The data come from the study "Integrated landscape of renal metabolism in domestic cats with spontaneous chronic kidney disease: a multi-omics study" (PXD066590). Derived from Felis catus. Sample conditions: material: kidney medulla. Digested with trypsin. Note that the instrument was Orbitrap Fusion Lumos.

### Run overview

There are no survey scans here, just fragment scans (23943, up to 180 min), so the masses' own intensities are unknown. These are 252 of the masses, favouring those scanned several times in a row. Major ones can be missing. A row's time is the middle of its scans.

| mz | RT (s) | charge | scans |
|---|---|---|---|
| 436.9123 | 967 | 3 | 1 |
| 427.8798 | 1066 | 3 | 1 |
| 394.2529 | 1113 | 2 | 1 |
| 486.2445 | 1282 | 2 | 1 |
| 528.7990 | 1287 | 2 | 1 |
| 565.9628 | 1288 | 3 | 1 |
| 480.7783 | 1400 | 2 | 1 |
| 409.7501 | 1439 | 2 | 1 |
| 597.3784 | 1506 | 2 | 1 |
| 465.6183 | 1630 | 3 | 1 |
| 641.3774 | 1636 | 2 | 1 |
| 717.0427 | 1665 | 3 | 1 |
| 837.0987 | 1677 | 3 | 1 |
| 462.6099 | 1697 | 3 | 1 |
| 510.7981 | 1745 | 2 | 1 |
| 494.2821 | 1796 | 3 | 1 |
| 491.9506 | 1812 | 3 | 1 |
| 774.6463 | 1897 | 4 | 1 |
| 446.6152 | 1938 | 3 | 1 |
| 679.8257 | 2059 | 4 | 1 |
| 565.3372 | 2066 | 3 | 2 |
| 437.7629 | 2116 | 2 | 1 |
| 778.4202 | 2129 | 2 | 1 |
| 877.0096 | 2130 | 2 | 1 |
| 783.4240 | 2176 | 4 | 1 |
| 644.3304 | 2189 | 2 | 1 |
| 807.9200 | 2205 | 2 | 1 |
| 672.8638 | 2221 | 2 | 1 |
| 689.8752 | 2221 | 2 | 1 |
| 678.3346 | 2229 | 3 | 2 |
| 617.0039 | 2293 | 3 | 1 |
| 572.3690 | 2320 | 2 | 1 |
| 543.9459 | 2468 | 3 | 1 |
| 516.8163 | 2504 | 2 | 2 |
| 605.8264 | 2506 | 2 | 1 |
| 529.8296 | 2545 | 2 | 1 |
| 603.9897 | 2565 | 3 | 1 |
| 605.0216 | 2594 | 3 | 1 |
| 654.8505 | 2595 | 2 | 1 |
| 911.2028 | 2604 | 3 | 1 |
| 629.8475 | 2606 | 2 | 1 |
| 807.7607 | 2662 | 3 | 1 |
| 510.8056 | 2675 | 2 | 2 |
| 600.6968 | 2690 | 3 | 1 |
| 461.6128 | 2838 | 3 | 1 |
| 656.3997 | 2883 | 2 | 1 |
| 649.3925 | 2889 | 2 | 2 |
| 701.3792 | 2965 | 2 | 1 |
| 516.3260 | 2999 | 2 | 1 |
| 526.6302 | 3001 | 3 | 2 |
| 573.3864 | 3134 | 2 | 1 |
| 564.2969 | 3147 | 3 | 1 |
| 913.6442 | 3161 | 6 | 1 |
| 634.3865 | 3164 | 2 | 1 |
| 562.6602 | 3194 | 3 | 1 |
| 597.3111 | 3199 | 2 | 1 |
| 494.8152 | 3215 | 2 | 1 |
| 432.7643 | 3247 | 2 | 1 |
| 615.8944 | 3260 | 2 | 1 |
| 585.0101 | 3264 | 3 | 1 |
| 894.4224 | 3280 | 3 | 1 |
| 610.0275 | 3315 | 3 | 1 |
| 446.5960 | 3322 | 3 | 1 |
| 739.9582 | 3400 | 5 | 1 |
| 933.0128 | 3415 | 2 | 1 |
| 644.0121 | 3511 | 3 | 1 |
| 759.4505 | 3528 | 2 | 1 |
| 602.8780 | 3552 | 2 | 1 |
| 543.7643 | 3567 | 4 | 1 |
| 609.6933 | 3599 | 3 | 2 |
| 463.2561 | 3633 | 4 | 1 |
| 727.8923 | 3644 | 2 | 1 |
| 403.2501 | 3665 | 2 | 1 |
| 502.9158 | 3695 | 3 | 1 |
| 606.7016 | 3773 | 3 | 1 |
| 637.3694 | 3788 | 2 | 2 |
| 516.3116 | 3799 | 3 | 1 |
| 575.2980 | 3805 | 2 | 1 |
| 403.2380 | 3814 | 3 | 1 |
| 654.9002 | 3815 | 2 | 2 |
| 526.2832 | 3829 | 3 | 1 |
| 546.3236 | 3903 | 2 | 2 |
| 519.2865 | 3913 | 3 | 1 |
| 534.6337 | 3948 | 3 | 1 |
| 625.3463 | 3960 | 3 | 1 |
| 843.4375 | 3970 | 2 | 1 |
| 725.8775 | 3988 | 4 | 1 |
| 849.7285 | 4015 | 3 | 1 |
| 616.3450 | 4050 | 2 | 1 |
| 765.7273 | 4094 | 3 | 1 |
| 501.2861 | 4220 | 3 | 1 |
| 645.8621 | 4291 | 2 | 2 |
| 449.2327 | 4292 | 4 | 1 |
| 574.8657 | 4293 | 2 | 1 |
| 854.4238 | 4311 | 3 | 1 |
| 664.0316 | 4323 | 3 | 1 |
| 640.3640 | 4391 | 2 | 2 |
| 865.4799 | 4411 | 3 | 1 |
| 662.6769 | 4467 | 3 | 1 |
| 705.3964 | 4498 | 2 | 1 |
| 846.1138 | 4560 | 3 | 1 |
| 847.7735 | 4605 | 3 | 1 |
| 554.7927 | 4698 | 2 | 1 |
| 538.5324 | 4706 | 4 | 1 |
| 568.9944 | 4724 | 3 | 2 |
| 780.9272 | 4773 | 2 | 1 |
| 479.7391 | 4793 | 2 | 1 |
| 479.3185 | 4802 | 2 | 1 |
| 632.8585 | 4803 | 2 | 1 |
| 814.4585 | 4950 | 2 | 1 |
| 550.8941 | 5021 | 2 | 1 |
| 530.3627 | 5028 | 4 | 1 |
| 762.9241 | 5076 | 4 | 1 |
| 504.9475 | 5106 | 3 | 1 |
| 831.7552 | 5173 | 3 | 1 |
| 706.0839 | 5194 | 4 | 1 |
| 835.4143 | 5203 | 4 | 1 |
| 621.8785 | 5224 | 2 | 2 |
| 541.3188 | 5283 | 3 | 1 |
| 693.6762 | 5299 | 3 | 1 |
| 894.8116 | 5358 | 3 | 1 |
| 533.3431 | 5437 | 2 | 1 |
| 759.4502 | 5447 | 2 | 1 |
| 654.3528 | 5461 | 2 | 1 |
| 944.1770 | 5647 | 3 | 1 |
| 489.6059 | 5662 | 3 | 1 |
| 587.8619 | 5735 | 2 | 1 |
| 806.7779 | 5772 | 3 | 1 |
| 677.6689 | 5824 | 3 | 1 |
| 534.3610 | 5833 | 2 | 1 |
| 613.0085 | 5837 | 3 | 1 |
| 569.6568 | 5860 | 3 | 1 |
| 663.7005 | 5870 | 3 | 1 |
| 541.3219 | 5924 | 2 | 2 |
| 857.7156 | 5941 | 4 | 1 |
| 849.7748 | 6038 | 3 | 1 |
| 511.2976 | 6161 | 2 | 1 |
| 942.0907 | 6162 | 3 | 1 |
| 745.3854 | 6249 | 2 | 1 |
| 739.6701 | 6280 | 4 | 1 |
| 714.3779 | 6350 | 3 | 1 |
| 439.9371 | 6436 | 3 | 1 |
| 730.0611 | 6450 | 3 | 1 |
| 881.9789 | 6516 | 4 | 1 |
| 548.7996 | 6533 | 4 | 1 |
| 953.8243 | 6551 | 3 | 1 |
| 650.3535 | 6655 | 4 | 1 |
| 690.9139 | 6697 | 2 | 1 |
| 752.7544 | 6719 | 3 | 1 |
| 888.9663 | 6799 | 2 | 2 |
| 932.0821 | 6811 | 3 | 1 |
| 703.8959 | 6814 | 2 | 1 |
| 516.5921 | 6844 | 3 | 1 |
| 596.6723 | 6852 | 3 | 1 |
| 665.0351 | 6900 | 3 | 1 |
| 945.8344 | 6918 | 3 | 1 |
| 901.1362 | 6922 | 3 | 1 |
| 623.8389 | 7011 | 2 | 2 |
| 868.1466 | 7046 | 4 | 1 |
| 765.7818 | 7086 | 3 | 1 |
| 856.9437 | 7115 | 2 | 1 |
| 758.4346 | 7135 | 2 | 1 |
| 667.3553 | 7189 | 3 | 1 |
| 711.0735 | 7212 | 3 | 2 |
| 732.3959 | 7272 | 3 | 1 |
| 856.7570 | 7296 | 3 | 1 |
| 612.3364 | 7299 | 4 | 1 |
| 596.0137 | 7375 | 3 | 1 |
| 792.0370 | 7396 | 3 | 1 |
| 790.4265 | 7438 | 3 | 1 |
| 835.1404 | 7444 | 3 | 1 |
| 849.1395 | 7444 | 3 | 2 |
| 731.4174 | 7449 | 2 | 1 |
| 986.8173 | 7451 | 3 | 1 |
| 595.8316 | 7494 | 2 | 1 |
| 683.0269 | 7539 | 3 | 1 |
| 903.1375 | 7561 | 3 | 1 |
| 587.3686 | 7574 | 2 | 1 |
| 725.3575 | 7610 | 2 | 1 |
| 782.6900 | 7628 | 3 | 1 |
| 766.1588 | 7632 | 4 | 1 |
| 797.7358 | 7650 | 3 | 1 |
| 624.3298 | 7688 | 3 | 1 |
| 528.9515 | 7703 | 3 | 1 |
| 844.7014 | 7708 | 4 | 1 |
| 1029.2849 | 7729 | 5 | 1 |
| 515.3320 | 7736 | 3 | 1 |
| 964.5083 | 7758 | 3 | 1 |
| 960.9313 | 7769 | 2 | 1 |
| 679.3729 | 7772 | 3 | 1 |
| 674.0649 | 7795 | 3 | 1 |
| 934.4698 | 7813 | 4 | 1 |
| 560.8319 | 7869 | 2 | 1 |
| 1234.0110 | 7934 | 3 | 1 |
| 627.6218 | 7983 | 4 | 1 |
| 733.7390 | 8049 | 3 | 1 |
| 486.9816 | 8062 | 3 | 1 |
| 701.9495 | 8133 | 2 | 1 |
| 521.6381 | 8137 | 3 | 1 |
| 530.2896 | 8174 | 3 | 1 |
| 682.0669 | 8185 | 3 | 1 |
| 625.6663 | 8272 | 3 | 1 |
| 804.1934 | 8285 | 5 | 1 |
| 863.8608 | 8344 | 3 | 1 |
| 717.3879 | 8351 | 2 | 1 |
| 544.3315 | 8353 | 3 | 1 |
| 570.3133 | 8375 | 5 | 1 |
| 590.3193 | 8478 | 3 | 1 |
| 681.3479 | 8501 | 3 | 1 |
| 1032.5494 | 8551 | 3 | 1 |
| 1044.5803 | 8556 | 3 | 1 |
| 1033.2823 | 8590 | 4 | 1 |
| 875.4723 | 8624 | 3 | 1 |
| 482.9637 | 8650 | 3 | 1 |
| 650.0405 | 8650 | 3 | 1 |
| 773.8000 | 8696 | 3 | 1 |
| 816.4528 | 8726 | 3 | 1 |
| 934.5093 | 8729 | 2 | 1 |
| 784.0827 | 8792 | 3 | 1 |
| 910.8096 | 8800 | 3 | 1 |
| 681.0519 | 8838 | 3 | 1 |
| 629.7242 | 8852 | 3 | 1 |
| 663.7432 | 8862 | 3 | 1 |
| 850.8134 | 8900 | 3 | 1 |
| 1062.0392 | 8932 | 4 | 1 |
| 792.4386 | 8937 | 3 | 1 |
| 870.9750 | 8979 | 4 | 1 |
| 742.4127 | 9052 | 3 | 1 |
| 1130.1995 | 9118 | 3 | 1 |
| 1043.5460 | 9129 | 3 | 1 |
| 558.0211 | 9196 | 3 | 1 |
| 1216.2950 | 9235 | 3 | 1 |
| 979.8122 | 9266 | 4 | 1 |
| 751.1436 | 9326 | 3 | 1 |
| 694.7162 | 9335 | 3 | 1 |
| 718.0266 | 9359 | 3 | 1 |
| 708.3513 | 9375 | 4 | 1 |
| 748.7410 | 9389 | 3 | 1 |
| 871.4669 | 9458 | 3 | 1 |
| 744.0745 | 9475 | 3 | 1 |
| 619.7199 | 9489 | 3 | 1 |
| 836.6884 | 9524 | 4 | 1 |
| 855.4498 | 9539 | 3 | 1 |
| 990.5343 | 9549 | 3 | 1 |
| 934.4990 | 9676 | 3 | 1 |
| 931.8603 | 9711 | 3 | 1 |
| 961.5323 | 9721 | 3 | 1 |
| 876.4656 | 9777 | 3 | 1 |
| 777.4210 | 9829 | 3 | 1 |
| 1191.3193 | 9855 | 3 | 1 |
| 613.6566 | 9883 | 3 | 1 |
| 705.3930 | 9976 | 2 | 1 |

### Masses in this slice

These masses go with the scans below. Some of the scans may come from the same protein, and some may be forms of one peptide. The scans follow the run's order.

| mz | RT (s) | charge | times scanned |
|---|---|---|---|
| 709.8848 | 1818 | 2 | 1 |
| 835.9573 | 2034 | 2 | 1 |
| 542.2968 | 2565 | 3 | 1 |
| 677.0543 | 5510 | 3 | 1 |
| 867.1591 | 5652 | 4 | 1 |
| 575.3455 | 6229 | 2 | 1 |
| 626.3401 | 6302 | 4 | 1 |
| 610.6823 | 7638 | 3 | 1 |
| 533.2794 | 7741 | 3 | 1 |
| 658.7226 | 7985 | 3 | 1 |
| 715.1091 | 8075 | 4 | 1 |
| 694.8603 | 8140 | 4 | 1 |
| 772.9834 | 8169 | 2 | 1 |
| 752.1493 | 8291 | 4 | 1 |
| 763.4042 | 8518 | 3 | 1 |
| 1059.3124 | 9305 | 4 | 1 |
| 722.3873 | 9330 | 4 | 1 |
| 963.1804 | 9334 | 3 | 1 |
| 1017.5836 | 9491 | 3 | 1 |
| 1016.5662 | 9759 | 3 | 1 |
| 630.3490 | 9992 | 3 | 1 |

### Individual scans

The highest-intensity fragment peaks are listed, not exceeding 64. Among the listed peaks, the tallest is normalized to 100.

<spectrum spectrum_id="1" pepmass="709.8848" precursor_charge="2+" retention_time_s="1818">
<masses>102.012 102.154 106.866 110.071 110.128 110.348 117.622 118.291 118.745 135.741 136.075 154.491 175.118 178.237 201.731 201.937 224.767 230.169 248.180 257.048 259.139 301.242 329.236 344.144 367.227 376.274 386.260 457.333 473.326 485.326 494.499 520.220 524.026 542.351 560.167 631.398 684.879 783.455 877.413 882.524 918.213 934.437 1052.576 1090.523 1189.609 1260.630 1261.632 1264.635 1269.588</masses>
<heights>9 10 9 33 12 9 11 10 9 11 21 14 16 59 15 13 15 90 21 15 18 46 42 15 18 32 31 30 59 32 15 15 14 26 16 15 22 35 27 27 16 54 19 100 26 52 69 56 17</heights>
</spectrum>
ID: (tmt)-VGVGPGSVC(cam)TTR
How sure: almost certain, 99%
Source protein: GMP reductase (GMPR, A0ABI7Z2Y3)
What each peak is: 175.118 y1 +R; 877.413 y8; 934.437 y9 +G; 1090.523 y11 +GV; 329.236 b1 +(tmt)-V; 386.260 b2 +G; 485.326 b3 +V; 542.351 b4 +G; 783.455 b7 +PGS; 882.524 b8 +V; 259.139 y2-NH3; 520.220 y4-NH3; 301.242 a1; 457.333 a3; 230.169 intact tag

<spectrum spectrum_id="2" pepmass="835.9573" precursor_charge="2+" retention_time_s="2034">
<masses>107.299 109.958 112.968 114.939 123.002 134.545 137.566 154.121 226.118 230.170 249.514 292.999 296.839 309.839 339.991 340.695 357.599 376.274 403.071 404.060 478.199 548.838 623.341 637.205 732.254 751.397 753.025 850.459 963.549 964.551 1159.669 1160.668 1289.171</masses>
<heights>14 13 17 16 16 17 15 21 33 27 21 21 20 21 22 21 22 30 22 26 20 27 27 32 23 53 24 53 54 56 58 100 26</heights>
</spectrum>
ID: no reliable match

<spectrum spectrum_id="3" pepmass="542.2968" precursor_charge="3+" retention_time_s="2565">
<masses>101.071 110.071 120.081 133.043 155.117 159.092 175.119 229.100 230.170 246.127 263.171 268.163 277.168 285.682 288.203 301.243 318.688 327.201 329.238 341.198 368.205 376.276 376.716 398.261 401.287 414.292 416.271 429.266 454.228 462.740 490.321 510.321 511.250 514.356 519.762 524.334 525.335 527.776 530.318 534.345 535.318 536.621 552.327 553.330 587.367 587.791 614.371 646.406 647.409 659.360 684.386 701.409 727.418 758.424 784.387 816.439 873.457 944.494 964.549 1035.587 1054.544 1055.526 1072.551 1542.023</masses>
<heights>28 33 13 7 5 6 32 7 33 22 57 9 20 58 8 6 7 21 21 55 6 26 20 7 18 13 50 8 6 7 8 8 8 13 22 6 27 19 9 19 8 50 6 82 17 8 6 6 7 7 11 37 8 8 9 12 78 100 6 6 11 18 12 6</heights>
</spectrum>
ID: (tmt)-VSHQAGDNWLIR
How sure: almost certain, 99%
Source protein: Major vault protein (MVP, A0ABI7ZBV4)
What each peak is: 175.119 y1 +R; 288.203 y2 +I; 401.287 y3 +L; 587.367 y4 +W; 701.409 y5 +N; 816.439 y6 +D; 873.457 y7 +G; 944.494 y8 +A; 1072.551 y9 +Q; 329.238 b1 +(tmt)-V; 416.271 b2 +S; 553.330 b3 +H; 277.168 b3^2; 341.198 b4^2 +Q; 376.716 b5^2 +A; 462.740 b7^2 +GD; 519.762 b8^2 +N; 684.386 y5-NH3; 1054.544 y9-H2O; 1055.526 y9-NH3; 527.776 y9-H2O^2; 398.261 b2-H2O; 535.318 b3-H2O; 268.163 b3-H2O^2; 368.205 b5-NH3^2; 454.228 b7-NH3^2; 511.250 b8-NH3^2; 301.243 a1; 525.335 a3; 536.621 precursor-NH3^3; 101.071 immonium Q; 110.071 immonium H; 159.092 immonium W; 230.170 intact tag

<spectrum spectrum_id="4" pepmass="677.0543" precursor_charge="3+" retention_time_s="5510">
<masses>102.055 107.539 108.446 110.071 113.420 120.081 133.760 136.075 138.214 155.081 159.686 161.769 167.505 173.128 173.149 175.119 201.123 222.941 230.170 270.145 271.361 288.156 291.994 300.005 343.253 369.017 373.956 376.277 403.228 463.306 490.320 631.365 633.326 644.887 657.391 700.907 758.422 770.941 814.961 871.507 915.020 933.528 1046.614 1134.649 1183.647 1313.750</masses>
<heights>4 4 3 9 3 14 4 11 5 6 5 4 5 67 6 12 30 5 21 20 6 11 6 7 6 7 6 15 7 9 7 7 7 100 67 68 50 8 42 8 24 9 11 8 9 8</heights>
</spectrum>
ID: SISIIDSPGILSGEK(tmt)QR
How sure: almost certain, 99%
Source protein: EH domain containing 4 (EHD4, A0ABI7XMM9)
What each peak is: 175.119 y1 +R; 933.528 y6; 1046.614 y7 +L; 657.391 y10^2 +PGI; 700.907 y11^2 +S; 758.422 y12^2 +D; 814.961 y13^2 +I; 871.507 y14^2 +I; 915.020 y15^2 +S; 201.123 b2 +SI; 288.156 b3 +S; 1183.647 b12; 270.145 b3-H2O; 173.128 a2; 155.081 int. PG; 631.365 int. SGEK(tmt); 102.055 immonium E; 230.170 intact tag

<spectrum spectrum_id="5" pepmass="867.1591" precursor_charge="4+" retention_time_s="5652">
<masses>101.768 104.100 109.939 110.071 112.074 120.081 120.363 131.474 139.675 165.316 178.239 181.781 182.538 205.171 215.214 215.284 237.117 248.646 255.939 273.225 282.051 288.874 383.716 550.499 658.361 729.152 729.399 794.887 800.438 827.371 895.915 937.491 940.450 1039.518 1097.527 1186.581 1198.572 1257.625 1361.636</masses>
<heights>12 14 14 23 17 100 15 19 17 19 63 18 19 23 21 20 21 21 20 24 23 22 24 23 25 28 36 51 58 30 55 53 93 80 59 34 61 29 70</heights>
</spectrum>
ID: VFQEGHELVFASTTESDAGVYTC(cam)HAANLAGQR
How sure: highly likely, 90%
Source protein: Protein tyrosine kinase 7 (inactive) (PTK7, A0ABI8AJ83)
What each peak is: 658.361 y6; 729.399 y7 +A; 800.438 y8 +A; 937.491 y9 +H; 1097.527 y10 +C(cam); 1198.572 y11 +T; 1361.636 y12 +Y; 794.887 y15^2 +AGV; 895.915 y17^2 +SD; 827.371 b7; 940.450 b8 +L; 1039.518 b9 +V; 1186.581 b10 +F; 1257.625 b11 +A; 110.071 immonium H; 120.081 immonium F

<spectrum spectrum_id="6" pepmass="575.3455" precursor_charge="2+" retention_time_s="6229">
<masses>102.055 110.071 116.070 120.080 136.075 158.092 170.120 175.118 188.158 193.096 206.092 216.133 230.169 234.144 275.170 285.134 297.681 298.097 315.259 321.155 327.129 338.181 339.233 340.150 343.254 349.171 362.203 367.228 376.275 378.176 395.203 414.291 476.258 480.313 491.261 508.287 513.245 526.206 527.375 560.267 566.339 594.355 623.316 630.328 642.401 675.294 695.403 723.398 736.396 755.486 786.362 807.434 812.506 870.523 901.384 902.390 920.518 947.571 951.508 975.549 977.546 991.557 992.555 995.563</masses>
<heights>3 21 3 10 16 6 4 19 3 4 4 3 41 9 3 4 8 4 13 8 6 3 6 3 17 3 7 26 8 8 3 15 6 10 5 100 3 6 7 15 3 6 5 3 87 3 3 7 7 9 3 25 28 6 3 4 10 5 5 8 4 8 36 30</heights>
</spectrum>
ID: (tmt)-IAIDLGYR
How sure: almost certain, 99%
Source protein: NADP-dependent oxidoreductase domain-containing protein (AKR1B1, A0ABI7WVV4)
What each peak is: 175.118 y1 +R; 338.181 y2 +Y; 395.203 y3 +G; 508.287 y4 +L; 623.316 y5 +D; 736.396 y6 +I; 807.434 y7 +A; 343.254 b1 +(tmt)-I; 414.291 b2 +A; 527.375 b3 +I; 642.401 b4 +D; 755.486 b5 +L; 812.506 b6 +G; 158.092 y1-NH3; 321.155 y2-NH3; 378.176 y3-NH3; 491.261 y4-NH3; 315.259 a1; 566.339 precursor-H2O^2; 136.075 immonium Y; 230.169 intact tag

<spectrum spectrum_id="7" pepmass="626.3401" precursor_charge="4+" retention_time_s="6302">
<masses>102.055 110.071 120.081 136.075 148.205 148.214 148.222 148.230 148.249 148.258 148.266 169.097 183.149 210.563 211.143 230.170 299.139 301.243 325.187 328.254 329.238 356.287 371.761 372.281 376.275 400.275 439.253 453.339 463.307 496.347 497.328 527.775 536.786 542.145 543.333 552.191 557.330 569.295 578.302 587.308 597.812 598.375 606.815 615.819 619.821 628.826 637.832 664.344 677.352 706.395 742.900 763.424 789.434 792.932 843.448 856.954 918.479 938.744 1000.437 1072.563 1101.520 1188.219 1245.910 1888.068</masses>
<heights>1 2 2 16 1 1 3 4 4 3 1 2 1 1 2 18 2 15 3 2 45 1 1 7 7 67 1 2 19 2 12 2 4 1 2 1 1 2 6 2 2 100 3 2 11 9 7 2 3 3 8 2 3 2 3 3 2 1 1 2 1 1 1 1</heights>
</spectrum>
ID: (tmt)-LEAYHTQTTPLVEYYSK(tmt) with an M+1 precursor
How sure: almost certain, 99%
Source protein: Adenylate kinase 2, mitochondrial (AK2, A0ABI8AP21)
What each peak is: 376.275 y1 +K(tmt); 463.307 y2 +S; 789.434 y4 +YY; 918.479 y5 +E; 677.352 y15^3; 543.333 b3 +(tmt)-LEA; 706.395 b4 +Y; 843.448 b5 +H; 1072.563 b7 +TQ; 536.786 b7^2; 587.308 b8^2 +T; 637.832 b9^2 +T; 742.900 b11^2 +PL; 856.954 b13^2 +VE; 527.775 b7-H2O^2; 578.302 b8-H2O^2; 628.826 b9-H2O^2; 439.253 int. PLVE; 102.055 immonium E; 110.071 immonium H; 136.075 immonium Y; 230.170 intact tag

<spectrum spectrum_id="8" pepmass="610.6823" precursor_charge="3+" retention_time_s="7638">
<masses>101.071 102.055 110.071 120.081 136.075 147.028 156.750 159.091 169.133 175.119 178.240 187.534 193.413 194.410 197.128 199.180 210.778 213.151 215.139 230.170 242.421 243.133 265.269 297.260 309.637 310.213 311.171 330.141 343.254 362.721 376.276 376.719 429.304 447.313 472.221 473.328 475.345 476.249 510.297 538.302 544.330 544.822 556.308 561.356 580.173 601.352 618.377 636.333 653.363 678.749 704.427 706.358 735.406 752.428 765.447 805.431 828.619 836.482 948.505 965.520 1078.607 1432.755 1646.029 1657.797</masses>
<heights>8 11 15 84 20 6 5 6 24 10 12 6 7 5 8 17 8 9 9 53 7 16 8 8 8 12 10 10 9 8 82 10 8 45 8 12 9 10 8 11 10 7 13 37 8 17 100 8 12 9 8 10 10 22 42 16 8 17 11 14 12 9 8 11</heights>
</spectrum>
ID: LLQSNPVLEAFGNAK(tmt)
How sure: almost certain, 99%
Source protein: Myosin IC (MYO1C, A0ABI8ALD7)
What each peak is: 376.276 y1 +K(tmt); 447.313 y2 +A; 561.356 y3 +N; 618.377 y4 +G; 765.447 y5 +F; 836.482 y6 +A; 965.520 y7 +E; 1078.607 y8 +L; 556.308 b5; 653.363 b6 +P; 752.428 b7 +V; 429.304 y2-H2O; 544.330 y3-NH3; 601.352 y4-NH3; 948.505 y7-NH3; 538.302 b5-H2O; 636.333 b6-NH3; 735.406 b7-NH3; 199.180 a2; 169.133 int. PV-CO; 197.128 int. PV; 215.139 int. LE-CO; 243.133 int. LE; 310.213 int. PVL; 311.171 int. NPV; 330.141 int. QSN; 101.071 immonium Q; 102.055 immonium E; 120.081 immonium F; 230.170 intact tag

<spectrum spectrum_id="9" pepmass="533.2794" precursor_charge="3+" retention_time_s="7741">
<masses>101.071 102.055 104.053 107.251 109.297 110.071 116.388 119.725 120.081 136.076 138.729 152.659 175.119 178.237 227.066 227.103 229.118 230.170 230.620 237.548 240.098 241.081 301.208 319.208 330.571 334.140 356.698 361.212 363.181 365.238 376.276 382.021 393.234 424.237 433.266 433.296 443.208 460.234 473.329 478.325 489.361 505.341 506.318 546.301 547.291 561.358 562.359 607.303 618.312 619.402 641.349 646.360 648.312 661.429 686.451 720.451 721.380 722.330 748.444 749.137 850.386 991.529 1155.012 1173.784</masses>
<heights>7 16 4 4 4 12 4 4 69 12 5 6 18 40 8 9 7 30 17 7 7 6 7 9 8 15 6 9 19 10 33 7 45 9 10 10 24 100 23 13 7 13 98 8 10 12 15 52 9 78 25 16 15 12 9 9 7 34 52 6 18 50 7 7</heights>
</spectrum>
ID: (tmt)-YLLEQDFPGMR
How sure: almost certain, 99%
Source protein: EH domain containing 4 (EHD4, A0ABI7XMM9)
What each peak is: 175.119 y1 +R; 363.181 y3 +GM; 460.234 y4 +P; 230.620 y4^2; 607.303 y5 +F; 722.330 y6 +D; 850.386 y7 +Q; 393.234 b1 +(tmt)-Y; 506.318 b2 +L; 619.402 b3 +L; 748.444 b4 +E; 991.529 b6 +QD; 443.208 y4-NH3; 365.238 a1; 478.325 a2; 720.451 a4; 101.071 immonium Q; 102.055 immonium E; 104.053 immonium M; 120.081 immonium F; 136.076 immonium Y; 230.170 intact tag

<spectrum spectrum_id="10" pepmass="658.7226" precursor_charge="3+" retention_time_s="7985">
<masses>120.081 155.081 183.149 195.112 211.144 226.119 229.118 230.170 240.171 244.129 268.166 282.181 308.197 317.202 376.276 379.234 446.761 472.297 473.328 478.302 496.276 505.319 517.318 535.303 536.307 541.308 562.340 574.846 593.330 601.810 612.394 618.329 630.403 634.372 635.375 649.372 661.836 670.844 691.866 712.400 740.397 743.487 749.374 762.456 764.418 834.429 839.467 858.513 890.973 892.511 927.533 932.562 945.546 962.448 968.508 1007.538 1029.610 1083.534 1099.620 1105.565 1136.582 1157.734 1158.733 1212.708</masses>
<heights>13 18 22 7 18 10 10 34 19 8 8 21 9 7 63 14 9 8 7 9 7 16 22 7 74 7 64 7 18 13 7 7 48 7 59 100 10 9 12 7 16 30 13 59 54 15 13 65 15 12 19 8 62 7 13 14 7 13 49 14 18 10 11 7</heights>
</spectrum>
ID: (tmt)-SISIIDSPGILSGEK(tmt)
How sure: almost certain, 99%
Source protein: EH domain containing 4 (EHD4, A0ABI7XMM9)
What each peak is: 376.276 y1 +K(tmt); 505.319 y2 +E; 562.340 y3 +G; 649.372 y4 +S; 762.456 y5 +L; 932.562 y7 +GI; 1029.610 y8 +P; 317.202 b1 +(tmt)-S; 517.318 b3 +IS; 630.403 b4 +I; 743.487 b5 +I; 858.513 b6 +D; 945.546 b7 +S; 1099.620 b9 +PG; 1212.708 b10 +I; 612.394 b4-H2O; 927.533 b7-H2O; 155.081 int. PG; 229.118 int. ID; 268.166 int. PGI; 230.170 intact tag

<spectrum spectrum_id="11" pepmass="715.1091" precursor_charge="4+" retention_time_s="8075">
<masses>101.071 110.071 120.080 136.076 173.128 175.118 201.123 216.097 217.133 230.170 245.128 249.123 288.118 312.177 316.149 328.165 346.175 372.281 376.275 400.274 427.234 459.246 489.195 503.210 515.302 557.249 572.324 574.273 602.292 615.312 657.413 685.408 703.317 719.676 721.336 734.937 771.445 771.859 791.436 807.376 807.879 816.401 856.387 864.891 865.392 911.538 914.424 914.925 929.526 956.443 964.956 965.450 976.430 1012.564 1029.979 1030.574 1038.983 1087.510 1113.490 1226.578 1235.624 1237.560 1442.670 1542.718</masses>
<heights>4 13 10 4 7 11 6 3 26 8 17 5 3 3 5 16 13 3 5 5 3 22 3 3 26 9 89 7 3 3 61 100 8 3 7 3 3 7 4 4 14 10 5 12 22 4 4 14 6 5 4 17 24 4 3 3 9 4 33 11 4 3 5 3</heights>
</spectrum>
ID: (tmt)-GLDGIPFTVDATSQIHC(cam)IEDFHR
How sure: almost certain, 99%
Source protein: LIM zinc-binding domain-containing protein (TRIP6, A0ABI7W8S2)
What each peak is: 175.118 y1 +R; 312.177 y2 +H; 459.246 y3 +F; 574.273 y4 +D; 703.317 y5 +E; 816.401 y6 +I; 976.430 y7 +C(cam); 1113.490 y8 +H; 557.249 y8^2; 1226.578 y9 +I; 721.336 y11^2 +SQ; 1542.718 y12 +T; 771.859 y12^2; 807.376 y13^2 +A; 864.891 y14^2 +D; 914.424 y15^2 +V; 964.956 y16^2 +T; 400.274 b2 +(tmt)-GL; 515.302 b3 +D; 572.324 b4 +G; 685.408 b5 +I; 929.526 b7 +PF; 1030.574 b8 +T; 856.387 y14-NH3^2; 956.443 y16-NH3^2; 1029.979 y17-NH3^2; 1012.564 b8-H2O; 372.281 a2; 657.413 a5; 173.128 int. TV-CO; 201.123 int. TV; 216.097 int. SQ; 217.133 int. PF-CO; 245.128 int. PF; 249.123 int. FT; 288.118 int. DAT; 316.149 int. TVD; 328.165 int. PFT-H2O; 346.175 int. PFT; 101.071 immonium Q; 110.071 immonium H; 120.080 immonium F; 230.170 intact tag; 865.392 y14^2 13C

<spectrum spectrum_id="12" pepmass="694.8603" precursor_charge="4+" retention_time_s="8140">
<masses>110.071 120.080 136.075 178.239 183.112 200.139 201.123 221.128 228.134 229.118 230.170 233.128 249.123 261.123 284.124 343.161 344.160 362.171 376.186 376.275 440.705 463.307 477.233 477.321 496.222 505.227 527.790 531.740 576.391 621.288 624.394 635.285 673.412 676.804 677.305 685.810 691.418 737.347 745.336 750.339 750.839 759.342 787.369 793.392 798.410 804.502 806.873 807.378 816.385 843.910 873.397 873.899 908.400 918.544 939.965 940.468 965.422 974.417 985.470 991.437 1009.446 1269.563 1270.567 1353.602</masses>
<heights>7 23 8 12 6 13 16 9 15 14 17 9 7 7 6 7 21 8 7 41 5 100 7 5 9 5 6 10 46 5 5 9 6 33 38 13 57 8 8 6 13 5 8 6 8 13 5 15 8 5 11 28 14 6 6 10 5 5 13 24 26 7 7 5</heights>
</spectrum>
ID: NLQHHDYTPYTFLDLNLDLSK(tmt)
How sure: almost certain, 99%
Source protein: NADH dehydrogenase [ubiquinone] flavoprotein 3, mitochondrial (NDUFV3, A0ABI7ZLT0)
What each peak is: 376.275 y1 +K(tmt); 463.307 y2 +S; 576.391 y3 +L; 691.418 y4 +D; 804.502 y5 +L; 918.544 y6 +N; 228.134 b2 +NL; 745.336 b6; 908.400 b7 +Y; 1009.446 b8 +T; 505.227 b8^2; 1269.563 b10 +PY; 635.285 b10^2; 685.810 b11^2 +T; 759.342 b12^2 +F; 873.397 b14^2 +LD; 673.412 y4-H2O; 991.437 b8-H2O; 496.222 b8-H2O^2; 676.804 b11-H2O^2; 750.339 b12-H2O^2; 806.873 b13-H2O^2; 807.378 b13-NH3^2; 200.139 a2; 183.112 int. LS-H2O; 201.123 int. LS; 221.128 int. TF-CO; 229.118 int. LD; 233.128 int. PY-CO; 249.123 int. TF; 261.123 int. PY; 343.161 int. DLN; 344.160 int. YTP-H2O; 362.171 int. YTP; 376.186 int. FLD; 477.233 int. TFLD; 737.347 int. PYTFLD; 110.071 immonium H; 120.080 immonium F; 136.075 immonium Y; 230.170 intact tag; 677.305 b11-H2O^2 13C; 1270.567 b10 13C

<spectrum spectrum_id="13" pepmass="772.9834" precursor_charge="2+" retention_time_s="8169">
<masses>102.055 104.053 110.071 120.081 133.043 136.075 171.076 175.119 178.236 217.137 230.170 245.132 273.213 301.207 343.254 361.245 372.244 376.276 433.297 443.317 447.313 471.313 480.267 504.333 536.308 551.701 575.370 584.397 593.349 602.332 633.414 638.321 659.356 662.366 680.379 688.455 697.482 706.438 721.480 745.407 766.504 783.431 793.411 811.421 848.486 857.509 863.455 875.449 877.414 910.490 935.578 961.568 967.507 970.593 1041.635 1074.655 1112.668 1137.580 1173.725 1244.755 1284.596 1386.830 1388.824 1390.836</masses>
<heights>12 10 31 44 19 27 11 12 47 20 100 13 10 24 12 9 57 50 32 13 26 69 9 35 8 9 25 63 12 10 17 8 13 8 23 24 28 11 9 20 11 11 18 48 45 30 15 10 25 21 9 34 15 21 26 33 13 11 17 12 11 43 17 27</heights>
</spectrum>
ID: (tmt)-AAVLLC(cam)LAAGK(tmt)
How sure: almost certain, 99%
Source protein: Trans-1,2-dihydrobenzene-1,2-diol dehydrogenase (BAX, A0ABI7Y8B6)
What each peak is: 376.276 y1 +K(tmt); 433.297 y2 +G; 504.333 y3 +A; 575.370 y4 +A; 688.455 y5 +L; 848.486 y6 +C(cam); 961.568 y7 +L; 1074.655 y8 +L; 1173.725 y9 +V; 1244.755 y10 +A; 301.207 b1 +(tmt)-A; 372.244 b2 +A; 471.313 b3 +V; 584.397 b4 +L; 697.482 b5 +L; 857.509 b6 +C(cam); 970.593 b7 +L; 1041.635 b8 +A; 1112.668 b9 +A; 273.213 a1; 443.317 a3; 133.043 immonium C(cam); 230.170 intact tag

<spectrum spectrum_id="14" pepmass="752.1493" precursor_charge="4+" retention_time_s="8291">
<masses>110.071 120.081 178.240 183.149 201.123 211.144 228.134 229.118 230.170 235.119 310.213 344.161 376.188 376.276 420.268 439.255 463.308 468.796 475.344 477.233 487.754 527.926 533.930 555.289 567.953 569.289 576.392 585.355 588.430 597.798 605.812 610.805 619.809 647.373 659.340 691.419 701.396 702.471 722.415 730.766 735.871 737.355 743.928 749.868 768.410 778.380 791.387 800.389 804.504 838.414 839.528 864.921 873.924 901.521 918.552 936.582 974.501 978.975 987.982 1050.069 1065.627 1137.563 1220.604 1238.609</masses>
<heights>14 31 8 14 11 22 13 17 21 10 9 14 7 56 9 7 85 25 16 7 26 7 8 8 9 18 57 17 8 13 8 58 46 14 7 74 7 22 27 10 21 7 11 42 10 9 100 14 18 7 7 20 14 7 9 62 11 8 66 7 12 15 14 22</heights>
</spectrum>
Against scan 12, this peptide measures about 229.16 Da heavier. Shared peaks include scan 12's y1, y2, y3, y4, y5 and y6. Moved by the same mass, divided by the ion's charge: scan 12's b6 to 974.501, b7 to 1137.563, b8 to 1238.609, b8^2 to 619.809, b10^2 to 749.868.
ID: (tmt)-NLQHHDYTPYTFLDLNLDLSK(tmt)
How sure: almost certain, 99%
Source protein: NADH dehydrogenase [ubiquinone] flavoprotein 3, mitochondrial (NDUFV3, A0ABI7ZLT0)
What each peak is: 376.276 y1 +K(tmt); 463.308 y2 +S; 576.392 y3 +L; 691.419 y4 +D; 804.504 y5 +L; 918.552 y6 +N; 585.355 b3 +(tmt)-NLQ; 722.415 b4 +H; 974.501 b6 +HD; 487.754 b6^2; 1137.563 b7 +Y; 569.289 b7^2; 1238.609 b8 +T; 619.809 b8^2; 749.868 b10^2 +PY; 800.389 b11^2 +T; 533.930 b11^3; 873.924 b12^2 +F; 987.982 b14^2 +LD; 901.521 y6-NH3; 1220.604 b8-H2O; 610.805 b8-H2O^2; 791.387 b11-H2O^2; 864.921 b12-H2O^2; 978.975 b14-H2O^2; 201.123 int. LS; 228.134 int. LN; 229.118 int. LD; 376.188 int. FLD; 477.233 int. TFLD; 737.355 int. PYTFLD; 110.071 immonium H; 120.081 immonium F; 230.170 intact tag

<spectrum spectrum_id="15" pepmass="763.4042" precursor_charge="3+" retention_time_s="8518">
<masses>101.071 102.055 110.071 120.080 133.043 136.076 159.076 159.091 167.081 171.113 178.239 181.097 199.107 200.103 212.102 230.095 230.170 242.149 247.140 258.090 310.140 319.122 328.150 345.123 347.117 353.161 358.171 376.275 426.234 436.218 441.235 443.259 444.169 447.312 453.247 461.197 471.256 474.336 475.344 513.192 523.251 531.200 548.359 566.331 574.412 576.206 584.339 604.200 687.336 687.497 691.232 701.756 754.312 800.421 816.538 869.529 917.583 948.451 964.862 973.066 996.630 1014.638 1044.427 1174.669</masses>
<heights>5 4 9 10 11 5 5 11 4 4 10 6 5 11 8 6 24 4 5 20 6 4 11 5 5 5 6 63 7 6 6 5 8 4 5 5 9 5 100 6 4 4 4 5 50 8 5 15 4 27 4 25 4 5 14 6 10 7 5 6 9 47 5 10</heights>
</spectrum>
ID: GTAQILSPC(cam)WC(cam)PTELVVK(tmt)
How sure: almost certain, 99%
Source protein: Trans-1,2-dihydrobenzene-1,2-diol dehydrogenase (BAX, A0ABI7Y8B6)
What each peak is: 376.275 y1 +K(tmt); 475.344 y2 +V; 574.412 y3 +V; 687.497 y4 +L; 816.538 y5 +E; 917.583 y6 +T; 1014.638 y7 +P; 1174.669 y8 +C(cam); 159.076 b2 +GT; 358.171 b4 +AQ; 471.256 b5 +I; 584.339 b6 +L; 996.630 y7-H2O; 800.421 y11-H2O^2; 212.102 b3-H2O; 453.247 b5-H2O; 566.331 b6-H2O; 443.259 a5; 171.113 int. PT-CO; 181.097 int. PT-H2O; 199.107 int. PT; 200.103 int. AQ; 230.095 int. PC(cam)-CO; 242.149 int. QI; 258.090 int. PC(cam); 310.140 int. PTE-H2O; 319.122 int. C(cam)W-CO; 328.150 int. PTE; 345.123 int. SPC(cam); 347.117 int. C(cam)W; 441.235 int. PTEL; 444.169 int. PC(cam)W; 531.200 int. SPC(cam)W; 604.200 int. PC(cam)WC(cam); 101.071 immonium Q; 102.055 immonium E; 133.043 immonium C(cam); 159.091 immonium W; 230.170 intact tag

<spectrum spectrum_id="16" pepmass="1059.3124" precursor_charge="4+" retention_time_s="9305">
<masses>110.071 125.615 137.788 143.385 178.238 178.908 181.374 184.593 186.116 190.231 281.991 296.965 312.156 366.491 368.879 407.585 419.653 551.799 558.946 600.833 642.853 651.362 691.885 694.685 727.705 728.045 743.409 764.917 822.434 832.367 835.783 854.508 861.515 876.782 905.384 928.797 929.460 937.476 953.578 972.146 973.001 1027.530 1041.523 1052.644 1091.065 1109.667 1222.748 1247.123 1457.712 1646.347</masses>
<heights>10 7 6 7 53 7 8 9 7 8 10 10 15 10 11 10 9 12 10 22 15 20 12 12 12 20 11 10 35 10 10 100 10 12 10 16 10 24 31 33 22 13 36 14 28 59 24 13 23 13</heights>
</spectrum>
ID: (tmt)-RTGEEWLVTVQDTEAHVPDVYEEVLGVVPITTLGPR
How sure: highly likely, 90%
Source protein: Major vault protein (MVP, A0ABI7ZBV4)
What each peak is: 854.508 y8; 953.578 y9 +V; 1052.644 y10 +V; 1109.667 y11 +G; 1222.748 y12 +L; 600.833 b8^2; 651.362 b9^2 +T; 764.917 b11^2 +VQ; 822.434 b12^2 +D; 937.476 b14^2 +TE; 973.001 b15^2 +A; 1041.523 b16^2 +H; 694.685 b16^3; 1091.065 b17^2 +V; 727.705 b17^3; 928.797 b22^3; 691.885 b10-H2O^2; 312.156 int. VPD; 110.071 immonium H; 728.045 b17^3 13C

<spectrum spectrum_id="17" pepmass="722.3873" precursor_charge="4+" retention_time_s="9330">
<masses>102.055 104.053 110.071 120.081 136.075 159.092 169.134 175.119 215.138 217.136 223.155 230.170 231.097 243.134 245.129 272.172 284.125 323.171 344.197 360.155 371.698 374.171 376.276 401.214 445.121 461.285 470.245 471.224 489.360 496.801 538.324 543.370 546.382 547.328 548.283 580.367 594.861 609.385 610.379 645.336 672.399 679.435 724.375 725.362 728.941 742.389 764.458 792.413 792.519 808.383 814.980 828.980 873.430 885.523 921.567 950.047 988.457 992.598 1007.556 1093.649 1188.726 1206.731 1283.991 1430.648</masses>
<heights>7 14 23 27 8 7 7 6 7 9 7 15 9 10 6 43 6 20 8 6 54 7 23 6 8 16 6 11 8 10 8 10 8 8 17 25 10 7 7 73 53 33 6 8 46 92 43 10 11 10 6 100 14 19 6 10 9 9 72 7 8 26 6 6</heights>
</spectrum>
ID: (tmt)-GPPVVLEATLHLAEIEDMPPFEPR
How sure: almost certain, 99%
Source protein: Protein tyrosine kinase 7 (inactive) (PTK7, A0ABI8AJ83)
What each peak is: 175.119 y1 +R; 272.172 y2 +P; 401.214 y3 +E; 548.283 y4 +F; 645.336 y5 +P; 323.171 y5^2; 742.389 y6 +P; 371.698 y6^2; 873.430 y7 +M; 988.457 y8 +D; 580.367 b4; 679.435 b5 +V; 792.519 b6 +L; 921.567 b7 +E; 992.598 b8 +A; 1093.649 b9 +T; 1206.731 b10 +L; 672.399 b11^2 +H; 728.941 b12^2 +L; 764.458 b13^2 +A; 828.980 b14^2 +E; 885.523 b15^2 +I; 950.047 b16^2 +E; 1007.556 b17^2 +D; 724.375 y6-H2O; 725.362 y6-NH3; 1188.726 b10-H2O; 215.138 int. TL; 243.134 int. LE; 245.129 int. PF; 374.171 int. PFE; 471.224 int. PPFE; 538.324 int. PVVLE; 102.055 immonium E; 104.053 immonium M; 110.071 immonium H; 120.081 immonium F; 230.170 intact tag

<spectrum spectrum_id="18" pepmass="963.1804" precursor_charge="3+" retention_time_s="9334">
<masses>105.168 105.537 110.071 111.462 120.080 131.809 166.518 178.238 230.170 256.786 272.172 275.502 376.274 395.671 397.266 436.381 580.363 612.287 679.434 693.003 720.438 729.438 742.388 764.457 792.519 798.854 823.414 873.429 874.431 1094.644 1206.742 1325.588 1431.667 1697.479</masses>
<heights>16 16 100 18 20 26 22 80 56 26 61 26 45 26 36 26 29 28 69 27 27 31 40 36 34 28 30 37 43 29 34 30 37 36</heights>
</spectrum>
ID: (tmt)-GPPVVLEATLHLAEIEDMPPFEPR with an M+1 precursor
How sure: highly likely, 90%
Source protein: Protein tyrosine kinase 7 (inactive) (PTK7, A0ABI8AJ83)
What each peak is: 272.172 y2 +PR; 742.388 y6; 873.429 y7 +M; 580.363 b4; 679.434 b5 +V; 792.519 b6 +L; 764.457 b13^2; 110.071 immonium H; 120.080 immonium F; 230.170 intact tag; 874.431 y7 13C

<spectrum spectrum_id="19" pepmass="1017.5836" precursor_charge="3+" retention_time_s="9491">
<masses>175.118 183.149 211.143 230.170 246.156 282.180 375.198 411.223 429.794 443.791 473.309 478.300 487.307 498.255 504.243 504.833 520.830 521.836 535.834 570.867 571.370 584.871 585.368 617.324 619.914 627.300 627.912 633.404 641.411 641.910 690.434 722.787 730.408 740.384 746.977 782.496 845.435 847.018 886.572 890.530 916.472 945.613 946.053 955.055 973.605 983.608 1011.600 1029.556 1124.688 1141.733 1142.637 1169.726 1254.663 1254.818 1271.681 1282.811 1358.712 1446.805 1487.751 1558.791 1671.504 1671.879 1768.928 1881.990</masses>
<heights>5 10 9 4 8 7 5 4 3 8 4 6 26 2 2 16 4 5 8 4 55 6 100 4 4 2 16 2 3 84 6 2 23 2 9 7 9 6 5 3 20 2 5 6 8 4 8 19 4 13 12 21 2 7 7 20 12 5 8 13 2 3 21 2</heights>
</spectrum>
ID: (tmt)-GLK(tmt)ESPVIPLAESELLADILEEAR
How sure: almost certain, 99%
Source protein: Trans-1,2-dihydrobenzene-1,2-diol dehydrogenase (BAX, A0ABI7Y8B6)
What each peak is: 175.118 y1 +R; 246.156 y2 +A; 375.198 y3 +E; 504.243 y4 +E; 617.324 y5 +L; 730.408 y6 +I; 845.435 y7 +D; 916.472 y8 +A; 1029.556 y9 +L; 1142.637 y10 +L; 1271.681 y11 +E; 1358.712 y12 +S; 1487.751 y13 +E; 1558.791 y14 +A; 1671.879 y15 +L; 1768.928 y16 +P; 886.572 b4; 443.791 b4^2; 973.605 b5 +S; 487.307 b5^2; 535.834 b6^2 +P; 1169.726 b7 +V; 585.368 b7^2; 1282.811 b8 +I; 641.910 b8^2; 690.434 b9^2 +P; 746.977 b10^2 +L; 782.496 b11^2 +A; 847.018 b12^2 +E; 890.530 b13^2 +S; 955.055 b14^2 +E; 1011.600 b15^2 +L; 1254.663 y11-NH3; 478.300 b5-H2O^2; 946.053 b14-H2O^2; 945.613 a5; 1141.733 a7; 1254.818 a8; 183.149 int. IP-CO; 211.143 int. IP; 282.180 int. PLA; 411.223 int. PLAE; 498.255 int. PLAES; 627.300 int. PLAESE; 230.170 intact tag

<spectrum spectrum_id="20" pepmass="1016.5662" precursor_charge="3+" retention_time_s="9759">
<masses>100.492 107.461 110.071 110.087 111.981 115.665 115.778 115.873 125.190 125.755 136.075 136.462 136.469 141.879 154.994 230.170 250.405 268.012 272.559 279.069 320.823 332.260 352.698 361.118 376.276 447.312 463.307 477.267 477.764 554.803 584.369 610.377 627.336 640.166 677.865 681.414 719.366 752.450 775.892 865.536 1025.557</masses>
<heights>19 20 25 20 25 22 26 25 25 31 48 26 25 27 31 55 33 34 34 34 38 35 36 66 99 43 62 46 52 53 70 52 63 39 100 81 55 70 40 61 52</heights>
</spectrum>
ID: (tmt)-GIHSTIDATQTPDVVFASILAAFSK(tmt)
How sure: highly likely, 90%
Source protein: Adenylate kinase 2, mitochondrial (AK2, A0ABI8AP21)
What each peak is: 376.276 y1 +K(tmt); 463.307 y2 +S; 610.377 y3 +F; 681.414 y4 +A; 752.450 y5 +A; 865.536 y6 +L; 477.267 b7^2; 627.336 b10^2 +ATQ; 677.865 b11^2 +T; 110.071 immonium H; 230.170 intact tag; 477.764 b7^2 13C

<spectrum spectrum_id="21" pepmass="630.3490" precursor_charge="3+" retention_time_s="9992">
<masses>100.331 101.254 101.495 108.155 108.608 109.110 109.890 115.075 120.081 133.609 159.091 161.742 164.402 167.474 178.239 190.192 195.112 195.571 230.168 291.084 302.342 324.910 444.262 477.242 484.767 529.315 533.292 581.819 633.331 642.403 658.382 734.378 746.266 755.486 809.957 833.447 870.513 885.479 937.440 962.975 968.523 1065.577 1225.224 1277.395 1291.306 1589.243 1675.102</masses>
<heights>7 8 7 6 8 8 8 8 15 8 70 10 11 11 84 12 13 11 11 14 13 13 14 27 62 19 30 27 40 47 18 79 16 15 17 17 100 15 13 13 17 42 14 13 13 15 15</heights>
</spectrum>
ID: (tmt)-IDALLDWVTGVGSTGR
How sure: almost certain, 99%
Source protein: Microtubule actin crosslinking factor 1 (MACF1, A0ABI8AGN4)
What each peak is: 477.242 y5; 633.331 y7 +GV; 734.378 y8 +T; 833.447 y9 +V; 529.315 b3 +(tmt)-IDA; 642.403 b4 +L; 755.486 b5 +L; 870.513 b6 +D; 159.091 immonium W; 230.168 intact tag

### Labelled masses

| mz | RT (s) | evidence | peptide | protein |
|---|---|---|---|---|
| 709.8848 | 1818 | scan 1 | (tmt)-VGVGPGSVC(cam)TTR | GMPR |
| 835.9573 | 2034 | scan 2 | not assigned | - |
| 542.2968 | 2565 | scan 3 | (tmt)-VSHQAGDNWLIR | MVP |
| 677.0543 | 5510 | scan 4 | SISIIDSPGILSGEK(tmt)QR | EHD4 |
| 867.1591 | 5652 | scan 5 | VFQEGHELVFASTTESDAGVYTC(cam)HAANLAGQR | PTK7 |
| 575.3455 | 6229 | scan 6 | (tmt)-IAIDLGYR | AKR1B1 |
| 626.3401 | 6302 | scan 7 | (tmt)-LEAYHTQTTPLVEYYSK(tmt) with an M+1 precursor | AK2 |
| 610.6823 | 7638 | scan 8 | LLQSNPVLEAFGNAK(tmt) | MYO1C |
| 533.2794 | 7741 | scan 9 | (tmt)-YLLEQDFPGMR | EHD4 |
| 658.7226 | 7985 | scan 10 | (tmt)-SISIIDSPGILSGEK(tmt) | EHD4 |
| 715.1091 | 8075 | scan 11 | (tmt)-GLDGIPFTVDATSQIHC(cam)IEDFHR | TRIP6 |
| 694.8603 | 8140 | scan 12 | NLQHHDYTPYTFLDLNLDLSK(tmt) | NDUFV3 |
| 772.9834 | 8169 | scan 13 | (tmt)-AAVLLC(cam)LAAGK(tmt) | BAX |
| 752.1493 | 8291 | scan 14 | (tmt)-NLQHHDYTPYTFLDLNLDLSK(tmt) | NDUFV3 |
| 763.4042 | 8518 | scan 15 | GTAQILSPC(cam)WC(cam)PTELVVK(tmt) | BAX |
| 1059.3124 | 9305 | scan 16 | (tmt)-RTGEEWLVTVQDTEAHVPDVYEEVLGVVPITTLGPR | MVP |
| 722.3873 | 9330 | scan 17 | (tmt)-GPPVVLEATLHLAEIEDMPPFEPR | PTK7 |
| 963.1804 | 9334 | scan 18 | (tmt)-GPPVVLEATLHLAEIEDMPPFEPR with an M+1 precursor | PTK7 |
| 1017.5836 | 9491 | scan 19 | (tmt)-GLK(tmt)ESPVIPLAESELLADILEEAR | BAX |
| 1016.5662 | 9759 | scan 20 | (tmt)-GIHSTIDATQTPDVVFASILAAFSK(tmt) | AK2 |
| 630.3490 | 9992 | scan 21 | (tmt)-IDALLDWVTGVGSTGR | MACF1 |

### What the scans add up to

- Scans 3 and 16: 2 peptides of Major vault protein (MVP, A0ABI7ZBV4). These scans cover residues 244-279 and 349-360 of its 890 residues.
- Scans 4, 9 and 10: 3 peptides of EH domain containing 4 (EHD4, A0ABI7XMM9). These scans cover residues 80-90 and 151-167 of its 570 residues.
- Scans 5, 17 and 18: 2 peptides of Protein tyrosine kinase 7 (inactive) (PTK7, A0ABI8AJ83). These scans cover residues 308-331 and 369-400 of its 1070 residues.
- Scans 7 and 20: 2 peptides of Adenylate kinase 2, mitochondrial (AK2, A0ABI8AP21). These scans cover residues 189-205 and 207-231 of its 302 residues.
- Scans 13, 15 and 19: 3 peptides of Trans-1,2-dihydrobenzene-1,2-diol dehydrogenase (BAX, A0ABI7Y8B6). These scans cover residues 81-91, 245-262 and 300-323 of its 335 residues.